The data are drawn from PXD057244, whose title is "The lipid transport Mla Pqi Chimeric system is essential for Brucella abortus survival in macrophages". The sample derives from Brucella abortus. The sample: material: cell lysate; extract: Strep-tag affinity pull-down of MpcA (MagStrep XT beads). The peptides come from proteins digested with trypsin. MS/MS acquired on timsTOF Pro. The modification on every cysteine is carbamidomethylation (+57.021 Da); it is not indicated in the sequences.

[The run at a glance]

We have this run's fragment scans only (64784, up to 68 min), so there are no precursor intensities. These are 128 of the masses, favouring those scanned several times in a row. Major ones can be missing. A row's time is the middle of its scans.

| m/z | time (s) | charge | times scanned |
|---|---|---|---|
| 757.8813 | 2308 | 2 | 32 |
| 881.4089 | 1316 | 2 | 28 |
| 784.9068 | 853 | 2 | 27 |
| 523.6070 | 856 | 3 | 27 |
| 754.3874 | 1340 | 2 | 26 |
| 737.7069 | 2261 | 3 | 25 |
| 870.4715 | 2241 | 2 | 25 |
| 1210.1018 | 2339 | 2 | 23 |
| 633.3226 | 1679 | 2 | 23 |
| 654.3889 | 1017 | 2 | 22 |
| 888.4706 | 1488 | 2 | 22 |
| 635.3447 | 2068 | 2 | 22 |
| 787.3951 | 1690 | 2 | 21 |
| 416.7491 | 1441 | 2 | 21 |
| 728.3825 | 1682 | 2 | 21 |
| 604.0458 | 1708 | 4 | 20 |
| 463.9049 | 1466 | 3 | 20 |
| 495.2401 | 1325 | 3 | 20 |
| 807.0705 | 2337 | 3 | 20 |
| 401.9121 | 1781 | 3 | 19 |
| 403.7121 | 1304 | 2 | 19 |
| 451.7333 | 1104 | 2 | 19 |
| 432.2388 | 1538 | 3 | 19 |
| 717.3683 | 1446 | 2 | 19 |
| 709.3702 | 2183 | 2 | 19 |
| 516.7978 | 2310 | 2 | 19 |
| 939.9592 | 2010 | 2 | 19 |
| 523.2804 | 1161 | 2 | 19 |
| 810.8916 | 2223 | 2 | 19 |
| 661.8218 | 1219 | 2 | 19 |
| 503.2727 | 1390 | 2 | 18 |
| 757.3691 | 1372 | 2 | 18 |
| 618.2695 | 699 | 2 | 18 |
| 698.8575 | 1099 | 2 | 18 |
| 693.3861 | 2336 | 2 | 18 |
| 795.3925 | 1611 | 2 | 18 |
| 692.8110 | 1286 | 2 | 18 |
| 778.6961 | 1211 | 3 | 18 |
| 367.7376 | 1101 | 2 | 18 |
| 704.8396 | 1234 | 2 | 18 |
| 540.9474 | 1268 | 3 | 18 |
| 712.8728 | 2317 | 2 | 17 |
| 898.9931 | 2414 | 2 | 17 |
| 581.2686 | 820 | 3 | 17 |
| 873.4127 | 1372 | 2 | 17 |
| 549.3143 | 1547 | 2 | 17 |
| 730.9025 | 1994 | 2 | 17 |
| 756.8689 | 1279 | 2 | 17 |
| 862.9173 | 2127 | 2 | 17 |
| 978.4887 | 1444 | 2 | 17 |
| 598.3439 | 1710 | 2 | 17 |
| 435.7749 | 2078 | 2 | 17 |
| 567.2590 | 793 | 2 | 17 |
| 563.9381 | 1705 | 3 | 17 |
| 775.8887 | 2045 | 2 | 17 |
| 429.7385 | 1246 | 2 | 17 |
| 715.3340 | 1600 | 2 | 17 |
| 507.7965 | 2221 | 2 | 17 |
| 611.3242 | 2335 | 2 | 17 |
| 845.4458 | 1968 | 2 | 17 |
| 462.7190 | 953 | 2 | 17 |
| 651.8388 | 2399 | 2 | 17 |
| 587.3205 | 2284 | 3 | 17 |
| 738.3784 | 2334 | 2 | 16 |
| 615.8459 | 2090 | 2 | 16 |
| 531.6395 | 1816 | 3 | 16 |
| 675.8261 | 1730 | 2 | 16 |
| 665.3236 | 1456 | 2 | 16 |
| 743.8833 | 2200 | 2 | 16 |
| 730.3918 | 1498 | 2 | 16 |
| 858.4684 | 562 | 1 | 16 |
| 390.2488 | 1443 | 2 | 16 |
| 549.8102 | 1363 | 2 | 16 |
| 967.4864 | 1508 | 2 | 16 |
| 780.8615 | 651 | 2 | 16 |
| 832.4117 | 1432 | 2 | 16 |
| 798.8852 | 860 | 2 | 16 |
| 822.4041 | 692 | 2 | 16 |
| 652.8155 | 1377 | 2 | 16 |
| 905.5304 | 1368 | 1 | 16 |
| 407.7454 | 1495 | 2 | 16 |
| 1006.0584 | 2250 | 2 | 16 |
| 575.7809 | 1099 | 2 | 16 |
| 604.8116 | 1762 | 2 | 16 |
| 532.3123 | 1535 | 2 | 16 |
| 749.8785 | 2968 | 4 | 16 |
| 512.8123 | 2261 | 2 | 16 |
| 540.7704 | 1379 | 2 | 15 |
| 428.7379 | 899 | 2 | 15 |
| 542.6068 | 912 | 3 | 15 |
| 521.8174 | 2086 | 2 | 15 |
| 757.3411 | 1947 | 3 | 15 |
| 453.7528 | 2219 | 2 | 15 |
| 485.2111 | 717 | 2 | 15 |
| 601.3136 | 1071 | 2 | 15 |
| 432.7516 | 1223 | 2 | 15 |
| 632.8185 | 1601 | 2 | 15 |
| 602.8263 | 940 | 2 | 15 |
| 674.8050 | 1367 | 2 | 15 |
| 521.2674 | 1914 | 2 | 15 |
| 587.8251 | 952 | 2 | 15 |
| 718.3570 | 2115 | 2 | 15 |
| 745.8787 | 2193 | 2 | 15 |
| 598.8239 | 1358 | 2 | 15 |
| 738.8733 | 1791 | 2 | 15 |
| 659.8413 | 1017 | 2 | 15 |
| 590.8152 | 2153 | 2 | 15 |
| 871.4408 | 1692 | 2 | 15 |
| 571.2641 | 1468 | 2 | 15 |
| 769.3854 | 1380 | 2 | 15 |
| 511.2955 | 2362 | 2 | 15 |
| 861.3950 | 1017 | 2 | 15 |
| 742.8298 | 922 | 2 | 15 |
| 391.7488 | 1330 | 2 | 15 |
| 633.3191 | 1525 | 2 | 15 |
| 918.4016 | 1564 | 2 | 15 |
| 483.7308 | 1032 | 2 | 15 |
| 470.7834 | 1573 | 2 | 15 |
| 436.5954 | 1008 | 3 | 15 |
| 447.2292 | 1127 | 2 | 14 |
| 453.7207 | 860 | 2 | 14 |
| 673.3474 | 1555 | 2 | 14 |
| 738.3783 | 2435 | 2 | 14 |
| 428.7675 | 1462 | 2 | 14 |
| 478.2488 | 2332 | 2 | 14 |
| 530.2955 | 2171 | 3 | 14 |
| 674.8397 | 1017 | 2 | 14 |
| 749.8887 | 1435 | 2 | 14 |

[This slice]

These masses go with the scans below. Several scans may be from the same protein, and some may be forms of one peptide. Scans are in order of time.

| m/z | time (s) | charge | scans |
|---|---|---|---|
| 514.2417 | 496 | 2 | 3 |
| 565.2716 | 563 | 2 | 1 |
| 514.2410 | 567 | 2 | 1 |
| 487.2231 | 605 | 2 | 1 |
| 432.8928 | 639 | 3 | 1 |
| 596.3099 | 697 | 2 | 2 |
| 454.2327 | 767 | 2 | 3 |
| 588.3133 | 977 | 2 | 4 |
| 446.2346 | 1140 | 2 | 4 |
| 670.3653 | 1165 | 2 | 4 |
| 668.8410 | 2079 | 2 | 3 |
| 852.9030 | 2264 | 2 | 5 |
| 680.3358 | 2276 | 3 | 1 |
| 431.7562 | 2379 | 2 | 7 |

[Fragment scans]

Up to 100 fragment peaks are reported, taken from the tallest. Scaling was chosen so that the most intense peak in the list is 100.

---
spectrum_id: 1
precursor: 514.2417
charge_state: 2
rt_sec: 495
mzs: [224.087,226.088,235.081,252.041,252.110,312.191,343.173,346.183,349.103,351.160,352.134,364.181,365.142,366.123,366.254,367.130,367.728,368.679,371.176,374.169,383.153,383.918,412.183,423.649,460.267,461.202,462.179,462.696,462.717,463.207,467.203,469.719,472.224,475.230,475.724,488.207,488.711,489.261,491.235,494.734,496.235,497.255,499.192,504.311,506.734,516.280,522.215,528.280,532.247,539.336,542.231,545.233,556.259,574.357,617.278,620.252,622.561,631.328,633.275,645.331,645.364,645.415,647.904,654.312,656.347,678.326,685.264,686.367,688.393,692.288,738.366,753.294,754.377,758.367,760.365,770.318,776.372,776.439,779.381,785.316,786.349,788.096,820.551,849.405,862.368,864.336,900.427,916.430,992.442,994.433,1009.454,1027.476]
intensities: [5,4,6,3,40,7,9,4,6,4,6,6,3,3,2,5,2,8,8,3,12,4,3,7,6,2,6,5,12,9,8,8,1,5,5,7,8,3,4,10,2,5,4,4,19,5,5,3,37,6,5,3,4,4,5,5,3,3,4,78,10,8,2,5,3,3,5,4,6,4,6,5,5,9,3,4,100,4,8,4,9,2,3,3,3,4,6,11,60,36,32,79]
Top candidate: NHMLGENGR (0.99)
From: Aconitate hydratase (acnA, Q57FS8)
Fragment matches: {"776.372": "y7", "1027.476": "precursor", "645.331": "y6", "252.110": "b2", "532.247": "y5", "383.153": "b3", "758.367": "y7-H2O", "235.081": "b2-NH3", "475.230": "y4", "346.183": "y3", "366.123": "b3-NH3", "365.142": "b3-H2O", "496.235": "b4"}

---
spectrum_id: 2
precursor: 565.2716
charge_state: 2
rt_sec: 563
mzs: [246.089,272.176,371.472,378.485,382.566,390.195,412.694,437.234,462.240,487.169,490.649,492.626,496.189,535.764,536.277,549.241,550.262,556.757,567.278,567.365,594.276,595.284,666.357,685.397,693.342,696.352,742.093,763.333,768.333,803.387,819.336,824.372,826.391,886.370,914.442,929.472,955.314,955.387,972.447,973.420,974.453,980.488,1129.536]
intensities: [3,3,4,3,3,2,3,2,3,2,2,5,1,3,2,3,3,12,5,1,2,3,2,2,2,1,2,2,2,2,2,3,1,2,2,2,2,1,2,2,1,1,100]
Top candidate: RGNHEVMMR (0.90)
From: Aconitate hydratase (acnA, Q57FS8)
Fragment matches: {"1129.536": "precursor", "556.757": "precursor-NH3 2+", "412.694": "b7 2+", "824.372": "b7", "973.420": "y8", "594.276": "b5", "693.342": "b6", "536.277": "y4"}

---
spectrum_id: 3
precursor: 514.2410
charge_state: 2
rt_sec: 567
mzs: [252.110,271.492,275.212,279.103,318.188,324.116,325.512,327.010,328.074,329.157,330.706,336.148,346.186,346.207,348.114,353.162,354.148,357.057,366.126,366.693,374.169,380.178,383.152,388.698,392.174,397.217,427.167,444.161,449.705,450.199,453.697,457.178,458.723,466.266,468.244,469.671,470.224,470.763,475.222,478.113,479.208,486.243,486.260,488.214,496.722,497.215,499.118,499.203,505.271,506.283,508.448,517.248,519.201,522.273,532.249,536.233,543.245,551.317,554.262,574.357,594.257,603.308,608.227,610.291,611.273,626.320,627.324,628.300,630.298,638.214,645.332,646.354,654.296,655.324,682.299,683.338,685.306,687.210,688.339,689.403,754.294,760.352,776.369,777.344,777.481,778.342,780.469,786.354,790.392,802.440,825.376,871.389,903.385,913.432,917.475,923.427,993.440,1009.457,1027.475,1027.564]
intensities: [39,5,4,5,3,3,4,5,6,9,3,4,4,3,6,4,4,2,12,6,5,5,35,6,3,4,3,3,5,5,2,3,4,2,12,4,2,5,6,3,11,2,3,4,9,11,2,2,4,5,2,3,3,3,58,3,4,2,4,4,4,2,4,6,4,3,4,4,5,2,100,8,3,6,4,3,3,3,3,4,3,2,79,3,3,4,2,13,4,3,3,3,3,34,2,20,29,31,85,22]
Same precursor as scan 1. Recurring here: scan 1's b2, b3, y3, y4, y5, y6 and y7.
Top candidate: NHMLGENGR (0.99)
From: Aconitate hydratase (acnA, Q57FS8)
Fragment matches: {"645.332": "y6", "1027.475": "precursor", "776.369": "y7", "532.249": "y5", "252.110": "b2", "383.152": "b3", "913.432": "y8", "366.126": "b3-NH3", "479.208": "b4-NH3", "329.157": "y3-NH3", "475.222": "y4", "380.178": "y7-NH3 2+", "778.342": "b7-H2O", "627.324": "y6-H2O", "346.186": "y3", "628.300": "y6-NH3", "682.299": "b6", "536.233": "b5-NH3"}

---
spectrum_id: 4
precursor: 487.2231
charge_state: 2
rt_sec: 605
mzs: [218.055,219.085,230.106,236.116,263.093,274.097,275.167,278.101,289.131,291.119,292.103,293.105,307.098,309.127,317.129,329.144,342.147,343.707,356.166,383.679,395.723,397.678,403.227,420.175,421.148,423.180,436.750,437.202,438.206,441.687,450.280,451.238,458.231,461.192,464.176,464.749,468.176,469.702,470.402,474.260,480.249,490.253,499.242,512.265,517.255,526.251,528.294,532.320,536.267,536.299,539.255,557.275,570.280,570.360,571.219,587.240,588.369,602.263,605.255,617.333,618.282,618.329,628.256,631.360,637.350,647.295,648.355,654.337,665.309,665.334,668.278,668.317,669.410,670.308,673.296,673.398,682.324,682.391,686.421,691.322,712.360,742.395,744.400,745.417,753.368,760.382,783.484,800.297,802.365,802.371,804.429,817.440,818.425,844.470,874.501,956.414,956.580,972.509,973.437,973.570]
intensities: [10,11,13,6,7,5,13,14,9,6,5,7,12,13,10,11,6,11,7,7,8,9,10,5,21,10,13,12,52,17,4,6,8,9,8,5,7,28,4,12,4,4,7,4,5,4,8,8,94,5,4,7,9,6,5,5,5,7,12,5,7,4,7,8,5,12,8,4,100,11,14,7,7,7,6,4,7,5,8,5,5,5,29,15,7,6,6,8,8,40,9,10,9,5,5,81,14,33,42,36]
Top candidate: GNHEVMMR (0.99)
From: Aconitate hydratase (acnA, Q57FS8)
Fragment matches: {"665.309": "y5", "536.267": "y4", "973.437": "precursor", "802.371": "y6", "421.148": "b4-NH3", "668.278": "b6", "309.127": "b3", "647.295": "y5-H2O", "437.202": "y3", "289.131": "y2-NH3", "291.119": "b3-H2O", "292.103": "b3-NH3", "420.175": "y3-NH3"}

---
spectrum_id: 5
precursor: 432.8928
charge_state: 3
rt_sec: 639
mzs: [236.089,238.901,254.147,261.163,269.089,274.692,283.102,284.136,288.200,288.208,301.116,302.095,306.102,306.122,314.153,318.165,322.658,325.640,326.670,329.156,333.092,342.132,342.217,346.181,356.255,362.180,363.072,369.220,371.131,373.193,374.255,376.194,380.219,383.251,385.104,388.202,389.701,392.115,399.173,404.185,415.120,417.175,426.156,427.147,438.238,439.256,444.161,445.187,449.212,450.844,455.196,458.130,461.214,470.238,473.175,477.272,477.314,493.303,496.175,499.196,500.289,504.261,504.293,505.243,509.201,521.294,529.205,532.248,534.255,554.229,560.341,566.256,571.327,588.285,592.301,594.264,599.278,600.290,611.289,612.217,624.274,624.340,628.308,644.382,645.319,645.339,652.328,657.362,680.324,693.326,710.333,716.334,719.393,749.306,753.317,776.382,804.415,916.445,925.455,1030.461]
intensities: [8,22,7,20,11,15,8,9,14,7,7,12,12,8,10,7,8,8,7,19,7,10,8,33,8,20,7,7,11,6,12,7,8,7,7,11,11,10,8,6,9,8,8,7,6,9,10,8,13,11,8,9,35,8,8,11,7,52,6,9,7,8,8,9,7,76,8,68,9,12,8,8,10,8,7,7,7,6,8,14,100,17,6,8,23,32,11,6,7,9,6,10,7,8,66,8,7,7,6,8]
Relative to scan 1, this peptide measures about 269.19 Da heavier. Shared peaks include scan 1's y3, y5, y6 and y7. Moved by the same mass: that scan's b2 to 521.294 (b4 here), b3 to 652.328 (b5 here).
Top candidate: IRNHMLGENGR (0.99)
From: Aconitate hydratase (acnA, Q57FS8)
Fragment matches: {"521.294": "b4", "532.248": "y5", "493.303": "a4", "346.181": "y3", "645.339": "y6", "329.156": "y3-NH3", "624.340": "a5", "652.328": "b5", "505.243": "y9-H2O 2+", "283.102": "internal GEN-H2O", "776.382": "y7", "504.261": "b4-NH3", "326.670": "b5 2+", "592.301": "y10 2+", "804.415": "b7-H2O", "301.116": "internal GEN", "628.308": "y6-NH3"}

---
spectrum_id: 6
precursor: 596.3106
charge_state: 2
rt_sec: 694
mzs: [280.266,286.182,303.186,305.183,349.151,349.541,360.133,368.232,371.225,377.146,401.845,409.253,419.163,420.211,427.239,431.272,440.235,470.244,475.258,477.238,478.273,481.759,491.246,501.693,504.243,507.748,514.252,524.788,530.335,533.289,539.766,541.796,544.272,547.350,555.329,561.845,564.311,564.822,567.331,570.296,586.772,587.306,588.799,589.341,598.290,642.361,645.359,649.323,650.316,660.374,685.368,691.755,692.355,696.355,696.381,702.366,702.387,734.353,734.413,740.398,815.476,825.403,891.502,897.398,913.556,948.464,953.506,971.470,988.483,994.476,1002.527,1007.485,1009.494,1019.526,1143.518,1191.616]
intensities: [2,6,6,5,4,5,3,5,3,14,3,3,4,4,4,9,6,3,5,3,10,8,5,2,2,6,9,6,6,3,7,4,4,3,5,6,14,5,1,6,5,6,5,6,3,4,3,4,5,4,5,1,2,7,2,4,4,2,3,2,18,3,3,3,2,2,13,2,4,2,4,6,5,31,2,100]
Top candidate: TAGM[Oxidation]IGDVKGAR (0.99)
From: Aconitate hydratase (acnA, Q57FS8)
Fragment matches: {"1191.616": "precursor", "1019.526": "y10", "815.476": "y8", "377.146": "b4", "564.311": "precursor-CH4SO 2+", "953.506": "b11-CH4SO", "431.272": "y4", "481.759": "y9 2+", "530.335": "y5", "587.306": "precursor-H2O 2+", "685.368": "y7-NH3", "702.387": "y7", "349.151": "a4", "645.359": "y6"}

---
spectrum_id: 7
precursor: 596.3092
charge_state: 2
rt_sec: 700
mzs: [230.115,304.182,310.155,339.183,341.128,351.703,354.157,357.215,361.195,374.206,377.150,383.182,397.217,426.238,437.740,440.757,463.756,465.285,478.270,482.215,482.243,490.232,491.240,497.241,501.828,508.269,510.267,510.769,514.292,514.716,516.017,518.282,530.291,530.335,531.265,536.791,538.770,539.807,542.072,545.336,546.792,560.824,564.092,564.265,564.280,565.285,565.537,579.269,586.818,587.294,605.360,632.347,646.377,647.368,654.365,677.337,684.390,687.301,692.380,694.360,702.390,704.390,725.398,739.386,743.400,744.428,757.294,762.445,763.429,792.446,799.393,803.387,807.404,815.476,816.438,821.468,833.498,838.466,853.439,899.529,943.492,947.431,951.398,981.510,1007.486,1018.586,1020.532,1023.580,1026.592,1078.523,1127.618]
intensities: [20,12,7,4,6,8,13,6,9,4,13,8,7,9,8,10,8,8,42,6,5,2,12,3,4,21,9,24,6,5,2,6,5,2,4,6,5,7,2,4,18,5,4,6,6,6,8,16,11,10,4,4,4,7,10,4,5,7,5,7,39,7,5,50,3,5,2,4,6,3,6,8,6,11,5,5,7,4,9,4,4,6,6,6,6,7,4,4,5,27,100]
The same precursor as scan 6 and at about the same time. Shared peaks include that scan's b4, y5, y7 and y8.
Top candidate: TAGM[Oxidation]IGDVKGAR (0.90)
From: Aconitate hydratase (acnA, Q57FS8)
Fragment matches: {"478.270": "y10-CH4SO 2+", "702.390": "y7", "230.115": "b3", "377.150": "b4", "815.476": "y8", "426.238": "b5-CH4SO", "510.267": "y10 2+", "351.703": "y7 2+", "536.791": "y11-H2O 2+", "684.390": "y7-H2O", "530.335": "y5", "490.232": "b5"}

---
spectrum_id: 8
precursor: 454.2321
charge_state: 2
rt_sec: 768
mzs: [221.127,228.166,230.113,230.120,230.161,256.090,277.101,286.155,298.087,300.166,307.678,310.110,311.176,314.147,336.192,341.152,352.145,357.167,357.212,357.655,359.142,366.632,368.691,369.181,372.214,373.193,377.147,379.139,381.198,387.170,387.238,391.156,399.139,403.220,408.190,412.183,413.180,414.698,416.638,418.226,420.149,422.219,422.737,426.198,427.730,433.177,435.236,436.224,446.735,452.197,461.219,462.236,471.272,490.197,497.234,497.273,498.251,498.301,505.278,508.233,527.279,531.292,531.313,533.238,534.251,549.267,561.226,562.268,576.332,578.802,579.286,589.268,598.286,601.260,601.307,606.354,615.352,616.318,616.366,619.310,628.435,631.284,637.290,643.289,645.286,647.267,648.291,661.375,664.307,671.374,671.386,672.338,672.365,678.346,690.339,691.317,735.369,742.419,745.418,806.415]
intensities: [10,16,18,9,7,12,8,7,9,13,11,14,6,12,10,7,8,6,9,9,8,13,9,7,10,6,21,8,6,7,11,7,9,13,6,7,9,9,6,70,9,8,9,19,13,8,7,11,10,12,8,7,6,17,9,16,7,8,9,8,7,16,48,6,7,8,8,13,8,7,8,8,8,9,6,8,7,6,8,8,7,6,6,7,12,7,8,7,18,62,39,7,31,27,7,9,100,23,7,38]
Against scan 7, the neutral mass is about 284.15 Da lighter. Recurring here: that scan's b3 and b4. Moved by the same mass: that scan's y7 to 418.226 (y4 here), y8 to 531.313 (y5 here).
Top candidate: TAGM[Oxidation]IGDVK (0.99)
From: Aconitate hydratase (acnA, Q57FS8)
Fragment matches: {"735.369": "y7", "418.226": "y4", "671.374": "y7-CH4SO", "531.313": "y5", "678.346": "y6", "377.147": "b4", "230.113": "b3", "433.177": "internal M[Oxidation]IGD"}

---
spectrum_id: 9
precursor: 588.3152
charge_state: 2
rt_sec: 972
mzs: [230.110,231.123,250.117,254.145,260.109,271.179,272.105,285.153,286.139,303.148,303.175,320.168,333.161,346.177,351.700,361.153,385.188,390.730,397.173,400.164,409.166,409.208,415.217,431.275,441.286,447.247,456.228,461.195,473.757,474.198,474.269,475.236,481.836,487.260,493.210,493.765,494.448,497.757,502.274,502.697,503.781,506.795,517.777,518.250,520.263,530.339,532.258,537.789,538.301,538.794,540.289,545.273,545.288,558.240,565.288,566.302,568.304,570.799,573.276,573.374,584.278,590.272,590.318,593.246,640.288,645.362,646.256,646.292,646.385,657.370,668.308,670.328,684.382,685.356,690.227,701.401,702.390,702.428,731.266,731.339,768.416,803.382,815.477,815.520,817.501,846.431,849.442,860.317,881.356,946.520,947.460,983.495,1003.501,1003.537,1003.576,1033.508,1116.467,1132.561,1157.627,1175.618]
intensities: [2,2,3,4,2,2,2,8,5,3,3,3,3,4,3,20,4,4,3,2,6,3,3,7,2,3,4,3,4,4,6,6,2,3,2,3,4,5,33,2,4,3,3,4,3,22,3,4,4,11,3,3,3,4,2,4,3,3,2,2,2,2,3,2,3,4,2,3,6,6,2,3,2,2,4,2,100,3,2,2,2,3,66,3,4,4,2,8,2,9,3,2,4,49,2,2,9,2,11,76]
Compared with scan 7, the neutral mass is about 15.99 Da lighter. The peaks in common include scan 7's b3, y5, y7, y7 2+ and y8. Moved by the same mass, divided by the ion's charge: that scan's b4 to 361.153, y10 2+ to 502.274.
Top candidate: TAGMIGDVKGAR (0.99)
From: Aconitate hydratase (acnA, Q57FS8)
Fragment matches: {"702.390": "y7", "1175.618": "precursor", "815.477": "y8", "1003.537": "y10", "502.274": "y10 2+", "530.339": "y5", "361.153": "b4", "946.520": "y9", "431.275": "y4", "286.139": "internal IGD", "473.757": "y9 2+", "645.362": "y6", "537.789": "y11 2+", "456.228": "b5-H2O", "351.700": "y7 2+", "303.175": "y3", "646.292": "b7", "493.765": "y10-NH3 2+", "333.161": "a4", "230.110": "b3", "685.356": "y7-NH3", "684.382": "y7-H2O", "983.495": "b11-H2O"}

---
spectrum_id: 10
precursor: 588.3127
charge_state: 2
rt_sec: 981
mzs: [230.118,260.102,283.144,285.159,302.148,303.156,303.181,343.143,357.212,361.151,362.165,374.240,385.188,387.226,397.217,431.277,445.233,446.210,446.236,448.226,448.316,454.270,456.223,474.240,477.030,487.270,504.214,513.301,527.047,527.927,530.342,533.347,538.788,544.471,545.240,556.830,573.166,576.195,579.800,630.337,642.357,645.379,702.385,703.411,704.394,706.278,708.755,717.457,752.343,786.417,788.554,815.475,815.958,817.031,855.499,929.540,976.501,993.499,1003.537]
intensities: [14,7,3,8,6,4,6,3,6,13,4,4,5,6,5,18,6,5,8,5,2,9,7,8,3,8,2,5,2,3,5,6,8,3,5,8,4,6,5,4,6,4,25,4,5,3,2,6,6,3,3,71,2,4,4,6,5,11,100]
The same precursor as scan 9 and at about the same time. Shared peaks include scan 9's b3, b4, y3, y4, y5, y7, y8 and y10.
Top candidate: TAGMIGDVKGAR (0.99)
From: Aconitate hydratase (acnA, Q57FS8)
Fragment matches: {"1003.537": "y10", "815.475": "y8", "702.385": "y7", "431.277": "y4", "230.118": "b3", "361.151": "b4", "474.240": "b5", "456.223": "b5-H2O", "303.181": "y3", "530.342": "y5", "579.800": "precursor-NH3 2+", "645.379": "y6", "343.143": "b4-H2O"}

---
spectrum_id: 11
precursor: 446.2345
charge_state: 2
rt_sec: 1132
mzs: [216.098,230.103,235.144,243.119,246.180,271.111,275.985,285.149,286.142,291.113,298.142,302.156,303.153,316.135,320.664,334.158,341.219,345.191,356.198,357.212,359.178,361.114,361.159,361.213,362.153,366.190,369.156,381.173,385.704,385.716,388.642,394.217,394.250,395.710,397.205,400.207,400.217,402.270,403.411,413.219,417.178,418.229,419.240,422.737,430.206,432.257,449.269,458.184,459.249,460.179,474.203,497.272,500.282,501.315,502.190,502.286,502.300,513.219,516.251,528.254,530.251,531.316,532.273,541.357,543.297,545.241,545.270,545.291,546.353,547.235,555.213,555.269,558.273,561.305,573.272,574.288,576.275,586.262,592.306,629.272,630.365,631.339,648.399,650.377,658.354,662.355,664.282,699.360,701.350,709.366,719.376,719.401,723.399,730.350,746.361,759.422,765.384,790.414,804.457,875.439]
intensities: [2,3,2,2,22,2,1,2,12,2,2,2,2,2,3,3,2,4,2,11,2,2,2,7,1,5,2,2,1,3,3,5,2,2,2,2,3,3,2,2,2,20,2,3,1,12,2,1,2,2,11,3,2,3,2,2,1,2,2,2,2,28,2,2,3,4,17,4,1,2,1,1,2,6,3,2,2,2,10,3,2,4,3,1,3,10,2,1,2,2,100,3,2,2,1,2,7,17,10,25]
Compared with scan 8, this peptide measures about 16.00 Da lighter. The peaks in common include that scan's y4 and y5. Moved by the same mass: scan 8's y6 to 662.355, y7 to 719.376.
Top candidate: TAGMIGDVK (0.99)
From: Aconitate hydratase (acnA, Q57FS8)
Fragment matches: {"719.376": "y7", "531.316": "y5", "246.180": "y2", "418.229": "y4", "790.414": "y8", "286.142": "internal IGD", "662.355": "y6", "361.213": "y3", "400.217": "y4-H2O", "417.178": "internal MIGD", "395.710": "y8 2+", "302.156": "internal GMI"}

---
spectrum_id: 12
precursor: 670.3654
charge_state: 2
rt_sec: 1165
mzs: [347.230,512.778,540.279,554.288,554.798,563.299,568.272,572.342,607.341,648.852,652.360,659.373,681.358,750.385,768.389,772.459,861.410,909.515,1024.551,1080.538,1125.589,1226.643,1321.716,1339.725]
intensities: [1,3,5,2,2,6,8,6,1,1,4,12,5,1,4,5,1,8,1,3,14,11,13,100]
Top candidate: ITTDHISPAGSIK (0.99)
From: Aconitate hydratase (acnA, Q57FS8)
Fragment matches: {"1339.725": "precursor", "1125.589": "y11", "659.373": "y7", "1226.643": "y12", "568.272": "b5", "909.515": "y9", "563.299": "y11 2+", "572.342": "y6", "540.279": "a5", "772.459": "y8", "681.358": "b6", "768.389": "b7", "512.778": "y10 2+", "1080.538": "b11", "554.288": "y11-H2O 2+", "347.230": "y3", "750.385": "b7-H2O", "1024.551": "y10"}

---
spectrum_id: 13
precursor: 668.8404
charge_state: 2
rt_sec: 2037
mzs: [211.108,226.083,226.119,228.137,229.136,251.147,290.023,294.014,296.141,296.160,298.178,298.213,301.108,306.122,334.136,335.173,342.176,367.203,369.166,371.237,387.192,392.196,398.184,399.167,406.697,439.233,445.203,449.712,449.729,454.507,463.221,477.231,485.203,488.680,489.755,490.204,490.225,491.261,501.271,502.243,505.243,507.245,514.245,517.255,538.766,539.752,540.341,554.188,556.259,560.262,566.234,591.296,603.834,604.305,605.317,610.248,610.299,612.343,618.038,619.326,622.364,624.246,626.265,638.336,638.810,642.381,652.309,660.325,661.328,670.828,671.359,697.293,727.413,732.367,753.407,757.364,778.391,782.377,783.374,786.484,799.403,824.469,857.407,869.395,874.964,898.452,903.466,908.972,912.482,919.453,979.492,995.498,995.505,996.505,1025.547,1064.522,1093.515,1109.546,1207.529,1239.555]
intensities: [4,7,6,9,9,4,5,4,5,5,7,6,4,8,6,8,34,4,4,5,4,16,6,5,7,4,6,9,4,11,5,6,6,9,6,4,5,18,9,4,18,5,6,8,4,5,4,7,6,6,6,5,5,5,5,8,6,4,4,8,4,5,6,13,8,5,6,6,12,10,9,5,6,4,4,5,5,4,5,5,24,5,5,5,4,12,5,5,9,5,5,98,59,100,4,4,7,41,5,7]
Top candidate: VQNPPYFVGMGK (0.99)
From: Aconitate hydratase (acnA, Q57FS8)
Fragment matches: {"995.505": "y9", "1109.546": "y10", "342.176": "b3", "491.261": "y5", "505.243": "internal PPYF", "392.196": "y4", "638.336": "y6", "898.452": "y8", "228.137": "b2", "335.173": "y3", "660.325": "precursor-NH3 2+", "211.108": "b2-NH3", "439.233": "b4", "449.729": "y8 2+"}

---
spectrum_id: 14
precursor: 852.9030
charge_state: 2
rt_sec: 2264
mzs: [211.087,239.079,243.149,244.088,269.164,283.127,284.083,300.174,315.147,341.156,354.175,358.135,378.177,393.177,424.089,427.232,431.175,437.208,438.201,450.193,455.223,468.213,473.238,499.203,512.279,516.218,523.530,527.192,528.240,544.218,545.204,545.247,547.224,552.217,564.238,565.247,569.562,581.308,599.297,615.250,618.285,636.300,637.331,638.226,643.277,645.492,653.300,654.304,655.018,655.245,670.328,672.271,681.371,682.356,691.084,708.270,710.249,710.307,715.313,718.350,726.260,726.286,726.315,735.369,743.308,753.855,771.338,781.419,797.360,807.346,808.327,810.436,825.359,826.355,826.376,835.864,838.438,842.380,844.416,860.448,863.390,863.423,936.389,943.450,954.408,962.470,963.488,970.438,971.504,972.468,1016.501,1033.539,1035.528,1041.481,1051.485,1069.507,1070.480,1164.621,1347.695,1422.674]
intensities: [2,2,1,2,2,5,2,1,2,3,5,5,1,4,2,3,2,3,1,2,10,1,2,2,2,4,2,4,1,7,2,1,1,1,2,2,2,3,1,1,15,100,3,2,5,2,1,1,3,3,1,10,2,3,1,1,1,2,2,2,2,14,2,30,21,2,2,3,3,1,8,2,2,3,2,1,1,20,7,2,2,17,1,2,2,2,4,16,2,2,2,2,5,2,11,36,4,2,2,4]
Top candidate: GDANWQAVQVPAGQTY (0.99)
From: Aconitate hydratase (acnA, Q57FS8)
Fragment matches: {"636.300": "y6", "1069.507": "b10", "735.369": "y7", "743.308": "b7", "842.380": "b8", "863.423": "y8", "970.438": "b9", "618.285": "y6-H2O", "726.286": "b7-NH3", "1051.485": "b10-H2O", "455.223": "internal PAGQT", "672.271": "b6", "544.218": "b5", "354.175": "internal PAGQ", "283.127": "y2", "358.135": "b4", "1422.674": "b14", "393.177": "y3-H2O", "516.218": "a5", "527.192": "b5-NH3", "655.245": "b6-NH3", "427.232": "internal QAVQ", "825.359": "b8-NH3", "718.350": "y7-NH3", "1033.539": "y10", "450.193": "y4-H2O", "1016.501": "y10-NH3", "1347.695": "y12", "315.147": "internal WQ", "715.313": "a7", "244.088": "b3", "468.213": "y4"}

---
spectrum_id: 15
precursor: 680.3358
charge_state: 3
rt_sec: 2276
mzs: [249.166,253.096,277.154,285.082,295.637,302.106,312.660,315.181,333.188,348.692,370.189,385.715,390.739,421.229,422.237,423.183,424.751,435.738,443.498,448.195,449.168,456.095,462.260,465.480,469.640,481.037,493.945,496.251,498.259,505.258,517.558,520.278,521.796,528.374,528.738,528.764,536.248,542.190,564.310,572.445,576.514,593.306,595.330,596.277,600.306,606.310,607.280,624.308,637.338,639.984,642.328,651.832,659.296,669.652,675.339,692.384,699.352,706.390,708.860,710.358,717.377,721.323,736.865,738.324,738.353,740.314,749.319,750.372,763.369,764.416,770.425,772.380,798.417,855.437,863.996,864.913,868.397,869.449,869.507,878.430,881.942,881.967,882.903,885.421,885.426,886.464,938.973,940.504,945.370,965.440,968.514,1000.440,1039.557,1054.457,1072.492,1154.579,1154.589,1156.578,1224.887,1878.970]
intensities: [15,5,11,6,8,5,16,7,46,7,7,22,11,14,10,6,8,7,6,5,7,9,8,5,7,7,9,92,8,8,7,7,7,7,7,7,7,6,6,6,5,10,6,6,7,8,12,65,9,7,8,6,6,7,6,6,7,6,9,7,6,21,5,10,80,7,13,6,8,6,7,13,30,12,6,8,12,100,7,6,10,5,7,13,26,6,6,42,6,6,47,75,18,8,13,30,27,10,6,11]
Top candidate: YLLDHGVAVADFNQYGTR (0.99)
From: Aconitate hydratase (acnA, Q57FS8)
Fragment matches: {"869.449": "b8", "496.251": "y4", "738.353": "y6", "1000.440": "y8", "624.308": "y5", "968.514": "b9", "333.188": "y3", "798.417": "b7", "1154.589": "b11", "721.323": "y6-NH3", "1039.557": "b10", "312.660": "y5 2+", "885.421": "y7", "772.380": "b14 2+", "607.280": "y5-NH3", "868.397": "y7-NH3", "277.154": "b2", "881.942": "y16 2+", "505.258": "b4", "763.369": "b14-H2O 2+", "1054.457": "y9-NH3", "606.310": "y5-H2O", "642.328": "b5", "770.425": "a7", "315.181": "y3-H2O", "520.278": "b10 2+", "536.248": "y9 2+", "699.352": "b6"}

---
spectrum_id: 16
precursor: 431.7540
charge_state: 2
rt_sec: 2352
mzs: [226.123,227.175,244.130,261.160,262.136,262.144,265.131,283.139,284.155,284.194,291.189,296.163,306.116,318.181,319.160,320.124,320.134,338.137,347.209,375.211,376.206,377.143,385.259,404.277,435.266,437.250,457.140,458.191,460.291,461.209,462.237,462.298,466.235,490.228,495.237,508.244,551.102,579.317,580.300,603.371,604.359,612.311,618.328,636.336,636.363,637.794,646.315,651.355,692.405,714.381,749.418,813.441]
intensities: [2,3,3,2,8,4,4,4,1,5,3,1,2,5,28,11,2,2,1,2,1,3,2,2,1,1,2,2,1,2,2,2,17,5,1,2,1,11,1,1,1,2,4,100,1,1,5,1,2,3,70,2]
Top candidate: ILGLFGDK (0.99)
From: Aconitate hydratase (acnA, Q57FS8)
Fragment matches: {"636.336": "y6", "749.418": "y7", "319.160": "y3", "466.235": "y4", "579.317": "y5", "320.124": "internal FGD", "262.136": "y2", "284.194": "b3", "318.181": "internal GLF", "618.328": "y6-H2O", "227.175": "b2", "244.130": "y2-H2O", "261.160": "internal LF", "375.211": "y7 2+"}

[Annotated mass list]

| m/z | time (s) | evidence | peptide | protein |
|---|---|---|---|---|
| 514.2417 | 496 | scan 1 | NHMLGENGR | acnA |
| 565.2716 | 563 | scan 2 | RGNHEVMMR | acnA |
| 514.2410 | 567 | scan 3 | NHMLGENGR | acnA |
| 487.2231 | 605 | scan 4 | GNHEVMMR | acnA |
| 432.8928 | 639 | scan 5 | IRNHMLGENGR | acnA |
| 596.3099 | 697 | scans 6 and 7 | TAGM[Oxidation]IGDVKGAR | acnA |
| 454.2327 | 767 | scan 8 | TAGM[Oxidation]IGDVK | acnA |
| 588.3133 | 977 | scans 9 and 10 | TAGMIGDVKGAR | acnA |
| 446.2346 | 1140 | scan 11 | TAGMIGDVK | acnA |
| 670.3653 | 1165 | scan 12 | ITTDHISPAGSIK | acnA |
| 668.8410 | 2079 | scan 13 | VQNPPYFVGMGK | acnA |
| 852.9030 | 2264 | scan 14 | GDANWQAVQVPAGQTY | acnA |
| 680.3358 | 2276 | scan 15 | YLLDHGVAVADFNQYGTR | acnA |
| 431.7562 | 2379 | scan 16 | ILGLFGDK | acnA |

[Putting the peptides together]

- Scans 1, 2, 3, 4, 5, 6, 7, 8, 9, 10, 11, 12, 13, 14, 15 and 16: 11 peptides of Aconitate hydratase (acnA, Q57FS8). These scans cover residues 618-633, 642-686, 694-720 and 728-738 of its 895 residues.